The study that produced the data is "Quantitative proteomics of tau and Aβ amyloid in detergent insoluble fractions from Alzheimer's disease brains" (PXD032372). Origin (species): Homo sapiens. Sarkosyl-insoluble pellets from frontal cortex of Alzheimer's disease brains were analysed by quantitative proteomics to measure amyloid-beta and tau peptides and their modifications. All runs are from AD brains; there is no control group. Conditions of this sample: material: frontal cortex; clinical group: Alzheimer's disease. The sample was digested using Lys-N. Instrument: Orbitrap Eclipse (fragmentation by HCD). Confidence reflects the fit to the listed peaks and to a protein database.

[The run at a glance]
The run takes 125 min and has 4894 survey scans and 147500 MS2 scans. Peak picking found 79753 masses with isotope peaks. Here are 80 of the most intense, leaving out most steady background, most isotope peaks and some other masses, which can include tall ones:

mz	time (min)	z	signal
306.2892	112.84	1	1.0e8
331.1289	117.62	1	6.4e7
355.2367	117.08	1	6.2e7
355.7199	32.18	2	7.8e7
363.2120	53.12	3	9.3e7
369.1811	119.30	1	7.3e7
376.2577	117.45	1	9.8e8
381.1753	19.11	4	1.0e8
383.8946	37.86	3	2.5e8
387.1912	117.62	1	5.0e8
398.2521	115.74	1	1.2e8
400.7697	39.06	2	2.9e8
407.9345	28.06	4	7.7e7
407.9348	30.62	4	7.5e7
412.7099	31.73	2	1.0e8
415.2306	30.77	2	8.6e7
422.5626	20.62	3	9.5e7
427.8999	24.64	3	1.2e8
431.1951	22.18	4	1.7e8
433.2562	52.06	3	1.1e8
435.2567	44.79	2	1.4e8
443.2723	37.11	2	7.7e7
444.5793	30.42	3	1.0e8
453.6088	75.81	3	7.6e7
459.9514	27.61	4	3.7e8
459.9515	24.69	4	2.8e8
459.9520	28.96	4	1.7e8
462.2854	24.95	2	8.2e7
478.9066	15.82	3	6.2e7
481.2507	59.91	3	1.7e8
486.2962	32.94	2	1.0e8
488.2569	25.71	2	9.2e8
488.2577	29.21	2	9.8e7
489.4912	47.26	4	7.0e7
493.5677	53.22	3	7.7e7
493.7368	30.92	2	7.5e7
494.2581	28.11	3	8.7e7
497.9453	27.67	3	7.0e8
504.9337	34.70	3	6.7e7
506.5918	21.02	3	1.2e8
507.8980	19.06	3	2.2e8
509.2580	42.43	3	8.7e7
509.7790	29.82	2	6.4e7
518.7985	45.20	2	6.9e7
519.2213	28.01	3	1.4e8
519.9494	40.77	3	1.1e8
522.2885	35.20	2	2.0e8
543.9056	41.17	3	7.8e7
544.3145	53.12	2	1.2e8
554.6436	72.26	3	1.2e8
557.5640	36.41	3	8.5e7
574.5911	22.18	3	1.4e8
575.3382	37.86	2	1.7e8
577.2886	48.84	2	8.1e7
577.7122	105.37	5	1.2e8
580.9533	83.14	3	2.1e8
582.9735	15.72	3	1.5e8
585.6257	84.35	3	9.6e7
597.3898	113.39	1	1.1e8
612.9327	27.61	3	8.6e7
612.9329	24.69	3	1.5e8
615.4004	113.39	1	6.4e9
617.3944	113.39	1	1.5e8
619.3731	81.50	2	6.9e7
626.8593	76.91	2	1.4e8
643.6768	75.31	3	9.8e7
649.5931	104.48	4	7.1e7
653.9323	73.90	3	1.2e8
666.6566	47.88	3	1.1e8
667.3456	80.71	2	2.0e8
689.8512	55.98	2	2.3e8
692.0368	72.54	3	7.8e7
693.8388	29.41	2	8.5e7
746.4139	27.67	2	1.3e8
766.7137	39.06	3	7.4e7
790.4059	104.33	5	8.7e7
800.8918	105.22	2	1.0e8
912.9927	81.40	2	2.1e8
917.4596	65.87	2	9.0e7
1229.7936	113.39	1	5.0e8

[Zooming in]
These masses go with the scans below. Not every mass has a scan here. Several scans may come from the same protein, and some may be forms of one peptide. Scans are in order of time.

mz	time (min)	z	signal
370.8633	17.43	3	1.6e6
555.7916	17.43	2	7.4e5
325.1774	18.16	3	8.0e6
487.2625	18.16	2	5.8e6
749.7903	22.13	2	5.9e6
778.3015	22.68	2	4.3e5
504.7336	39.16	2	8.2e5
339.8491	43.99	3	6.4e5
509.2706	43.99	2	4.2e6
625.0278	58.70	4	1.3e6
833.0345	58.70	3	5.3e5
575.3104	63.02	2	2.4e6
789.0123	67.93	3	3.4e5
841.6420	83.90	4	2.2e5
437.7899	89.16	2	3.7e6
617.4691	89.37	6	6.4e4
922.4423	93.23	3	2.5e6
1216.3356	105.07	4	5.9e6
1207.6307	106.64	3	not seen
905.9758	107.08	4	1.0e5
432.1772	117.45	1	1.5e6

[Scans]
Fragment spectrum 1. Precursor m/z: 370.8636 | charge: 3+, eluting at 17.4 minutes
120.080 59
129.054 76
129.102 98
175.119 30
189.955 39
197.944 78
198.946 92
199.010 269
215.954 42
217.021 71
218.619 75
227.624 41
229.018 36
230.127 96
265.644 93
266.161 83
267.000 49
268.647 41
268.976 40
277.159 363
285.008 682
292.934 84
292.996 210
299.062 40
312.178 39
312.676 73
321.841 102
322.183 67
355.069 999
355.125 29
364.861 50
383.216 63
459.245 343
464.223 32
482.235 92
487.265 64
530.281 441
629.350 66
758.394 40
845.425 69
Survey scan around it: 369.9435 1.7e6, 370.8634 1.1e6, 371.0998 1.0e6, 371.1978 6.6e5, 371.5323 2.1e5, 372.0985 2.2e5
Match: HKSEVAHRF
Match confidence: confident, 99%
From: Albumin (ALB, P02768)
Peak labels: 530.28 = y4, 459.25 = y3, 230.13 = y3++, 265.64 = y4++, 482.24 = b4, 266.16 = b2, 845.43 = y7, 322.18 = y2, 629.35 = y5, 487.27 = y8++, 120.08 = imm F, 364.86 = p-H2O+++, 758.39 = y6, 464.22 = b4-H2O

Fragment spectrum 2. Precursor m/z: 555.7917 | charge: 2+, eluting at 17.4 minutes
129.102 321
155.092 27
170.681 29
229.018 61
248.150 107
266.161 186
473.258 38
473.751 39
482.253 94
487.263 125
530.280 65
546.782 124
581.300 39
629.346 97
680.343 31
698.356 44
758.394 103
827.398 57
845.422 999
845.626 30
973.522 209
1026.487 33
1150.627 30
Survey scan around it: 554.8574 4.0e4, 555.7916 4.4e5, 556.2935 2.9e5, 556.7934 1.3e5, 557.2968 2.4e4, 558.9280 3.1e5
The same neutral mass as scan 1, at another charge and at about the same time. Shared peaks include scan 1's b2, y4, y5, y6, y7 and y8++.
Match: HKSEVAHRF
Match confidence: confident, 99%
From: Albumin (ALB, P02768)
Peak labels: 845.42 = y7, 973.52 = y8, 266.16 = b2, 487.26 = y8++, 546.78 = p-H2O++, 248.15 = b2-H2O, 758.39 = y6, 629.35 = y5, 530.28 = y4, 581.30 = b5, 473.26 = b8++

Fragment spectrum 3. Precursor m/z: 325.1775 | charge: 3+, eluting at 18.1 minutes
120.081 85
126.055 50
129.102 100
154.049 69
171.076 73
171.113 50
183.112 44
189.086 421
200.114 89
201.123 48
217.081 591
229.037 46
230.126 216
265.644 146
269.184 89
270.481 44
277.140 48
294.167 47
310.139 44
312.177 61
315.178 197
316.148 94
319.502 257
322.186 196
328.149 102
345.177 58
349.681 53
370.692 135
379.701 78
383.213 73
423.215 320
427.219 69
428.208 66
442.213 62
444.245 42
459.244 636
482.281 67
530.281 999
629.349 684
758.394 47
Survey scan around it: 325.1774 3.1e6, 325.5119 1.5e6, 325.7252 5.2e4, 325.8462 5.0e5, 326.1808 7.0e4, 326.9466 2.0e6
Compared with scan 2, the neutral mass is about 137.06 Da lighter. Shared peaks include scan 2's y4, y5 and y6. Shifted by that mass: that scan's b5 to 444.25 (b4 here).
Match: KSEVAHRF
Match confidence: confident, 99%
From: Albumin (ALB, P02768)
Peak labels: 530.28 = y4, 629.35 = y5, 459.24 = y3, 217.08 = internal SE, 189.09 = internal SE-CO, 423.22 = y7++, 319.50 = p-NH3+++, 230.13 = y3++, 315.18 = y5++, 322.19 = y2, 265.64 = y4++, 370.69 = y6-H2O++, 328.15 = b3-NH3, 316.15 = internal SEV, 120.08 = imm F, 379.70 = y6++, 427.22 = b4-NH3, 345.18 = b3, 171.11 = internal VA, 758.39 = y6, 294.17 = internal HR, 444.25 = b4

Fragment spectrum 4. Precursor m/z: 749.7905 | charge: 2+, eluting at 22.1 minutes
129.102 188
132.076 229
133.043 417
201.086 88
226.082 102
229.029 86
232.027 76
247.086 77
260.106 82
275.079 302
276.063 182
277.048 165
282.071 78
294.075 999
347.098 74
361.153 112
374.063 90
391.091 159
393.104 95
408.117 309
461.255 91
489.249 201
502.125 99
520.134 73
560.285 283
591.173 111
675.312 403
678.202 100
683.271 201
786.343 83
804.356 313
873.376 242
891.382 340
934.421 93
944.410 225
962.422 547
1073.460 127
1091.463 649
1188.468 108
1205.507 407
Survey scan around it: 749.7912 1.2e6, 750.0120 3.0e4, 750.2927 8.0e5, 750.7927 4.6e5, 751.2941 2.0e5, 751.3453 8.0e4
Match: KTC[+57.0215]VADESAENC[+57.0215]D
Match confidence: confident, 99%
From: Albumin (ALB, P02768)
Peak labels: 294.08 = y2, 1091.46 = b10, 962.42 = b9, 133.04 = imm C(cam), 1205.51 = b11, 675.31 = b6, 891.38 = b8, 804.36 = b7, 408.12 = y3, 275.08 = internal NC[+57.0215], 560.29 = b5, 873.38 = b8-H2O, 944.41 = b9-H2O, 683.27 = b12++, 489.25 = b4, 276.06 = y2-H2O, 391.09 = y3-NH3, 1073.46 = b10-H2O, 361.15 = internal TC[+57.0215]V, 591.17 = y5-NH3, 678.20 = y6-NH3, 934.42 = a9, 461.26 = a4, 201.09 = internal AE, 786.34 = b7-H2O, 260.11 = internal C[+57.0215]V, 247.09 = internal NC[+57.0215]-CO, 520.13 = y4-NH3

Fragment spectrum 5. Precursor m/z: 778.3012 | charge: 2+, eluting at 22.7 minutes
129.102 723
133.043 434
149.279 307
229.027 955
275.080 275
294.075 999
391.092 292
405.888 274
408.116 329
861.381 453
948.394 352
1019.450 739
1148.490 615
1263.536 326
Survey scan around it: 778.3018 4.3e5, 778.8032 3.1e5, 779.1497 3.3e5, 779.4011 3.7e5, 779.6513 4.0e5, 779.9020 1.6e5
Match: KTC[+57.0215]VAD[+57.0215]ESAENC[+57.0215]D
Match confidence: unlikely, 20%
Runners-up: KTC[+57.0215]VADE[+57.0215]SAENC[+57.0215]D - unlikely, 15%; another sequence or form - likely, 65%
Too few site-determining ions to place the modification firmly.
From: Albumin (ALB, P02768), if the peptide is right
Peak labels, assuming the first: 294.08 = y2, 1019.45 = b9, 1148.49 = b10, 861.38 = b7, 133.04 = imm C(cam), 948.39 = b8, 408.12 = y3, 391.09 = y3-NH3, 275.08 = internal NC[+57.0215]

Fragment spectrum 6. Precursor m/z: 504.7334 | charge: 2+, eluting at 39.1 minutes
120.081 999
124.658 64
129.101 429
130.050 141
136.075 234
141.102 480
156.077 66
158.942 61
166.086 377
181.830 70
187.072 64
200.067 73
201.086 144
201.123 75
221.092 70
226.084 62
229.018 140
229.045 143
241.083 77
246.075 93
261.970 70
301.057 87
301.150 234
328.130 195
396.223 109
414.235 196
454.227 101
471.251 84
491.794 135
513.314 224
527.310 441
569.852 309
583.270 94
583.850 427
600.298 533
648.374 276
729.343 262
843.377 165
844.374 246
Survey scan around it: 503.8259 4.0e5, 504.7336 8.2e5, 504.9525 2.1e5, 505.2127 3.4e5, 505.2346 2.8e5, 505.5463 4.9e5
Match: KD[+57.0215]LGEENF
Match confidence: possible, 45%
Runners-up: [+57.0215]-KDLGEENF - unlikely, 25%; another sequence or form - unlikely, 30%
Too few site-determining ions to place the modification firmly.
From: Albumin (ALB, P02768), if the peptide is right
Peak labels, assuming the first: 120.08 = imm F, 600.30 = b5, 166.09 = y1, 729.34 = b6, 301.15 = b2, 414.24 = b3, 843.38 = b7, 396.22 = b3-H2O, 454.23 = b4-NH3, 583.27 = b5-NH3, 471.25 = b4

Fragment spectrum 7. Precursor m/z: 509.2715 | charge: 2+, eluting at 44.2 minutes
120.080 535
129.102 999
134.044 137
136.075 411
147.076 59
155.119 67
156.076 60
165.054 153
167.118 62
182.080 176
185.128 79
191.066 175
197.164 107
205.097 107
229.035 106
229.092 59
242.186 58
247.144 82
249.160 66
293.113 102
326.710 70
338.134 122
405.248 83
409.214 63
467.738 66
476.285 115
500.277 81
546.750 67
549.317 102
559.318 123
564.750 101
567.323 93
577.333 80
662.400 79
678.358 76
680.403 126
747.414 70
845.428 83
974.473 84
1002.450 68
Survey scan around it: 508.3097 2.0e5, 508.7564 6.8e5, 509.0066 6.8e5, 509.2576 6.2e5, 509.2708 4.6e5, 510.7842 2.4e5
Match: KSLHTLFGD
Match confidence: confident, 99%
From: Albumin (ALB, P02768)
Peak labels: 120.08 = imm F, 191.07 = y2, 134.04 = y1, 680.40 = b6, 338.13 = y3, 549.32 = b5-H2O, 567.32 = b5, 662.40 = b6-H2O

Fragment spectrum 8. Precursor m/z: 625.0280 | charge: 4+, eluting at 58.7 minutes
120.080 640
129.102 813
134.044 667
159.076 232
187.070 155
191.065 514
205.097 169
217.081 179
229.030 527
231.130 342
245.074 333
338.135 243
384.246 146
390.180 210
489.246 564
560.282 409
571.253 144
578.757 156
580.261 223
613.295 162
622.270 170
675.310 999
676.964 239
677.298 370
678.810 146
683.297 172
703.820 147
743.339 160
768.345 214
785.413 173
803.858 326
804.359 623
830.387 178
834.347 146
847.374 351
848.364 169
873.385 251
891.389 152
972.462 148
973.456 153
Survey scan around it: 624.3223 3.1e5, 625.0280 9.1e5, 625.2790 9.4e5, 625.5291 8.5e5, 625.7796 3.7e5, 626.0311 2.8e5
Relative to scan 4, this peptide measures about 998.52 Da heavier. The peaks in common include scan 4's b4, b5, b6, b7 and b8.
Match: KTC[+57.0215]VADESAENC[+57.0215]DKSLHTLFGD
Match confidence: confident, 99%
From: Albumin (ALB, P02768)
Peak labels: 675.31 = b6, 134.04 = y1, 120.08 = imm F, 804.36 = b7, 489.25 = b4, 191.07 = y2, 560.28 = b5, 847.37 = y15++, 245.07 = internal DE, 803.86 = y14++, 873.39 = b8-H2O, 338.14 = y3, 159.08 = internal SA, 768.35 = y13++, 390.18 = b3, 217.08 = internal ES, 205.10 = internal FG, 187.07 = internal AD, 891.39 = b8, 703.82 = y12++

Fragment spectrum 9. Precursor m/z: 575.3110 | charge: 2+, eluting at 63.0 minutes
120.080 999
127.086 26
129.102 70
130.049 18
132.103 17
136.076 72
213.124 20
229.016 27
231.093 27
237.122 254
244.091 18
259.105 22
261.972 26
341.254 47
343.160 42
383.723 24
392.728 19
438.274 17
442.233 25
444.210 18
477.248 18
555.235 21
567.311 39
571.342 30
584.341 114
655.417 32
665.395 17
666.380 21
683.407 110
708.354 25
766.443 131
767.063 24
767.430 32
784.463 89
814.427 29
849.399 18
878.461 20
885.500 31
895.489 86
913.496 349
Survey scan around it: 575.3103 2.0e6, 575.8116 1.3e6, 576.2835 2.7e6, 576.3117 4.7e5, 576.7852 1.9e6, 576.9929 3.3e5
Match: KLVNEVTEFA
Match confidence: confident, 99%
From: Albumin (ALB, P02768)
Peak labels: 120.08 = imm F, 913.50 = b8, 237.12 = y2, 766.44 = b7-H2O, 584.34 = b5, 683.41 = b6, 784.46 = b7, 895.49 = b8-H2O, 341.25 = b3, 343.16 = internal VNE, 567.31 = b5-NH3, 767.43 = b7-NH3, 655.42 = a6, 885.50 = a8, 383.72 = b7-H2O++, 666.38 = b6-NH3, 392.73 = b7++, 444.21 = internal NEVT, 244.09 = internal NE, 438.27 = b4-NH3, 665.40 = b6-H2O

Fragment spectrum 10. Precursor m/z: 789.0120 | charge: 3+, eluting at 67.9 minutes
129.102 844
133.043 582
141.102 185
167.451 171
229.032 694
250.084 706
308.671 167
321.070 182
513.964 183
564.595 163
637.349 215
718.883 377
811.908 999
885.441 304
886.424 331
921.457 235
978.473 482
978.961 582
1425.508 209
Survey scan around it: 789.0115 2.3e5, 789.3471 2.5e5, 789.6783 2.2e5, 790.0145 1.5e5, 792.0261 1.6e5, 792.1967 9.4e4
Match: KLC[+57.0215]TVATLRETYGEM[+15.9949]ADC[+57.0215]C[+57.0215]A
Match confidence: probable, 90%
From: Albumin (ALB, P02768)
Peak labels: 811.91 = b14++, 250.08 = y2, 133.04 = imm C(cam), 978.47 = b17++, 718.88 = b12++, 885.44 = b15++, 637.35 = b11++, 321.07 = internal C[+57.0215]C[+57.0215]

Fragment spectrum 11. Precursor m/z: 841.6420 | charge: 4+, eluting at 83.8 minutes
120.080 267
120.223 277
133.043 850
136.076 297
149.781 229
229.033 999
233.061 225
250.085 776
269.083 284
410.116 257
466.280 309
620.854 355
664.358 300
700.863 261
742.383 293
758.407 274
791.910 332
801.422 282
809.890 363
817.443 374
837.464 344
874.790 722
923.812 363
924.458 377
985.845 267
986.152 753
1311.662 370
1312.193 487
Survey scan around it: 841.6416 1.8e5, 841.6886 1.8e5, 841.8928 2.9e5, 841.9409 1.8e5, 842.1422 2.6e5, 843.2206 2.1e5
Match: KSLHTLFGDKLC[+57.0215]TVATLRETYGEM[+15.9949]ADC[+57.0215]C[+57.0215]A
Match confidence: possible, 60%
Runners-up: another sequence or form - possible, 40%
From: Albumin (ALB, P02768), if the peptide is right
Peak labels: 133.04 = imm C(cam), 250.09 = y2, 620.85 = b11++, 466.28 = b4, 136.08 = imm Y, 742.38 = b13-H2O++, 120.08 = imm F, 700.86 = b12++, 410.12 = y3

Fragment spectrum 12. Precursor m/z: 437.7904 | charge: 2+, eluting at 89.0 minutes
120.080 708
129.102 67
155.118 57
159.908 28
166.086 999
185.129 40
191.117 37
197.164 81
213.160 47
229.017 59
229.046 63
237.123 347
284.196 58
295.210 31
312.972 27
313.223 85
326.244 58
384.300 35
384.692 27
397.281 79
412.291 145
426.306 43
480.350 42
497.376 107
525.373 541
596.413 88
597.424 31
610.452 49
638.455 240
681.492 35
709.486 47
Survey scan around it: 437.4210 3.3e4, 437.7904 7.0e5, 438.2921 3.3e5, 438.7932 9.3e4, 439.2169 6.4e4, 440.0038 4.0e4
Match: KALVLIAF
Match confidence: confident, 99%
From: Albumin (ALB, P02768)
Peak labels: 166.09 = y1, 120.08 = imm F, 525.37 = b5, 237.12 = y2, 638.46 = b6, 412.29 = b4, 497.38 = a5, 313.22 = b3, 397.28 = internal ALVL, 284.20 = internal ALV, 326.24 = internal LVL, 213.16 = internal LV, 185.13 = internal AL, 295.21 = b3-H2O

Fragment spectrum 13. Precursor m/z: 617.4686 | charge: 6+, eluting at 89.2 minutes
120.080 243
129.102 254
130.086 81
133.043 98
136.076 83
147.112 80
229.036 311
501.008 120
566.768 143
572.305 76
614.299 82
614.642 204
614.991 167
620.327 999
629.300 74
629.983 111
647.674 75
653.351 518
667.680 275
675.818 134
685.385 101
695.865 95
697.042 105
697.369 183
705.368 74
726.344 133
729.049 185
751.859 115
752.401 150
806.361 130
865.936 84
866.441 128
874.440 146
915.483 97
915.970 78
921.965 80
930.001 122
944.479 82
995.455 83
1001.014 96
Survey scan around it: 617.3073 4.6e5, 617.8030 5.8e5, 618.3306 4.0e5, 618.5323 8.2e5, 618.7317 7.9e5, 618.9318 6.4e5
Match: KDDNPNLPRLVRPEVDVMC[+57.0215]TAFHDNEETFLK
Match confidence: probable, 90%
From: Albumin (ALB, P02768)
Peak labels: 620.33 = b16+++, 653.35 = b17+++, 129.10 = y1-H2O, 120.08 = imm F, 614.64 = p-NH3^6, 566.77 = y9++, 675.82 = y11++, 726.34 = y12++, 806.36 = y13++, 930.00 = b16++, 697.04 = b18+++, 133.04 = imm C(cam), 995.46 = y8, 130.09 = y1-NH3, 147.11 = y1

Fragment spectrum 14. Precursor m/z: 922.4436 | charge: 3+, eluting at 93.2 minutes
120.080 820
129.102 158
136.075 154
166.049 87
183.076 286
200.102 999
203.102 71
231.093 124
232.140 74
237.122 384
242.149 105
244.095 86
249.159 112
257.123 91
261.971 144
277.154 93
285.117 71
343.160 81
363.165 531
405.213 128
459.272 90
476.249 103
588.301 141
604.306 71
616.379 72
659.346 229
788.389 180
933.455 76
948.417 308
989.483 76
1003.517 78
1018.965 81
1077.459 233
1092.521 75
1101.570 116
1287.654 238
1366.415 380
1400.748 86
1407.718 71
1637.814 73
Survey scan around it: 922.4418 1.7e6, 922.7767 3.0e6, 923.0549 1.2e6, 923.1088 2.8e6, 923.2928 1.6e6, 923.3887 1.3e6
Match: AQYLQQC[+57.0215]PFEDHVKLVNEVTEFA
Match confidence: possible, 60%
Runners-up: another sequence or form - possible, 40%
From: Albumin (ALB, P02768), if the peptide is right
Peak labels: 200.10 = b2, 120.08 = imm F, 363.17 = b3, 237.12 = y2, 183.08 = b2-NH3, 136.08 = imm Y, 405.21 = internal QYL, 249.16 = internal YL-CO, 242.15 = internal LQ, 476.25 = b4, 277.15 = internal YL, 257.12 = internal QQ, 343.16 = internal VNE, 604.31 = b5

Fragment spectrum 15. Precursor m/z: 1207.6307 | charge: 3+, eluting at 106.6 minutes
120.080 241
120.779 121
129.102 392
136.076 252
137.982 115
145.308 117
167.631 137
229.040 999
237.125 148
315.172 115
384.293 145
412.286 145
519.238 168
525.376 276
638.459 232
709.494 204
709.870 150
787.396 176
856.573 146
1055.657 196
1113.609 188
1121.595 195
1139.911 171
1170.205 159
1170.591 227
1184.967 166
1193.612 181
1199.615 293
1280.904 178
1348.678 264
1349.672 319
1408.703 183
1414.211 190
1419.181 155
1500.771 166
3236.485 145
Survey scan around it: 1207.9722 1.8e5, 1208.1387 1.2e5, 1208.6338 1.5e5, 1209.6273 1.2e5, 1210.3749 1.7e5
Against scan 12, this peptide measures about 2746.30 Da heavier. Recurring here: that scan's b4, b5 and b6.
Match: KALVLIAFAQYLQQC[+57.0215]PFEDHVKLVNEVTEFA
Match confidence: probable, 90%
From: Albumin (ALB, P02768)
Peak labels: 525.38 = b5, 136.08 = imm Y, 120.08 = imm F, 638.46 = b6, 709.49 = b7, 1055.66 = b10, 1500.77 = y13, 237.13 = y2, 856.57 = b8, 412.29 = b4, 384.29 = a4

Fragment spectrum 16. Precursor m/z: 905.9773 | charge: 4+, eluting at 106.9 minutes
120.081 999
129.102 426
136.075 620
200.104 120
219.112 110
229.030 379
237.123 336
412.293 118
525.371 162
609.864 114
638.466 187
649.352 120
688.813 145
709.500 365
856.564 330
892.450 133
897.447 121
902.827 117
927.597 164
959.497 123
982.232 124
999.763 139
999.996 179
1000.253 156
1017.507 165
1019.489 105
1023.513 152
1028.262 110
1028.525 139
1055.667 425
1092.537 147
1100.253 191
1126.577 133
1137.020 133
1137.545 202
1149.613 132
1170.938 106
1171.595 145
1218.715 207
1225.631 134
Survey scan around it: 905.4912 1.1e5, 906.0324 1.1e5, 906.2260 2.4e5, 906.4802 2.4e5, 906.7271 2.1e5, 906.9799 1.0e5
The same neutral mass as scan 15, in a different charge state and at about the same time. Recurring here: that scan's b4, b5, b6, b7, b8, b10 and y2.
Match: KALVLIAFAQYLQQC[+57.0215]PFEDHVKLVNEVTEFA
Match confidence: probable, 90%
From: Albumin (ALB, P02768)
Peak labels: 120.08 = imm F, 136.08 = imm Y, 1055.67 = b10, 709.50 = b7, 237.12 = y2, 856.56 = b8, 1218.72 = b11, 638.47 = b6, 927.60 = b9, 525.37 = b5, 1137.02 = y19-NH3++, 1149.61 = y10, 200.10 = internal AQ, 412.29 = b4, 609.86 = b11++, 219.11 = y2-H2O

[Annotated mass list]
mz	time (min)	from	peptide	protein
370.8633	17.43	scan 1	HKSEVAHRF	ALB
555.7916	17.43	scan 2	HKSEVAHRF	ALB
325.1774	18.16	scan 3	KSEVAHRF	ALB
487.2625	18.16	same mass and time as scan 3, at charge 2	KSEVAHRF	ALB
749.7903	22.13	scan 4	KTC[+57.0215]VADESAENC[+57.0215]D	ALB
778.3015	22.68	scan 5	KTC[+57.0215]VAD[+57.0215]ESAENC[+57.0215]D (only a guess)	ALB, if the peptide is right
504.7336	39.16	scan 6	KD[+57.0215]LGEENF (only a guess)	ALB, if the peptide is right
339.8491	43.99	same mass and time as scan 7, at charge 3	KSLHTLFGD	ALB
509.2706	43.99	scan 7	KSLHTLFGD	ALB
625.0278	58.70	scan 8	KTC[+57.0215]VADESAENC[+57.0215]DKSLHTLFGD	ALB
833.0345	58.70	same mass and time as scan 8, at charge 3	KTC[+57.0215]VADESAENC[+57.0215]DKSLHTLFGD	ALB
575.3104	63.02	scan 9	KLVNEVTEFA	ALB
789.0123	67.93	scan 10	KLC[+57.0215]TVATLRETYGEM[+15.9949]ADC[+57.0215]C[+57.0215]A	ALB
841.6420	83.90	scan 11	KSLHTLFGDKLC[+57.0215]TVATLRETYGEM[+15.9949]ADC[+57.0215]C[+57.0215]A (uncertain)	ALB, if the peptide is right
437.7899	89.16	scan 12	KALVLIAF	ALB
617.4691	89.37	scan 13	KDDNPNLPRLVRPEVDVMC[+57.0215]TAFHDNEETFLK	ALB
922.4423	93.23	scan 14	AQYLQQC[+57.0215]PFEDHVKLVNEVTEFA (uncertain)	ALB, if the peptide is right
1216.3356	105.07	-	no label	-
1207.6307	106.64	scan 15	KALVLIAFAQYLQQC[+57.0215]PFEDHVKLVNEVTEFA	ALB
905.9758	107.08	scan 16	KALVLIAFAQYLQQC[+57.0215]PFEDHVKLVNEVTEFA	ALB
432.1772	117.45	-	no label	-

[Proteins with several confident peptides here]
- Scans 1, 2, 3, 4, 7, 8, 9, 10, 12, 13, 15 and 16: 10 peptides of Albumin (ALB, P02768). These scans cover residues 27-35, 44-116 and 130-160 of its 609 residues. Scans 5, 6, 11 and 14 may belong here too.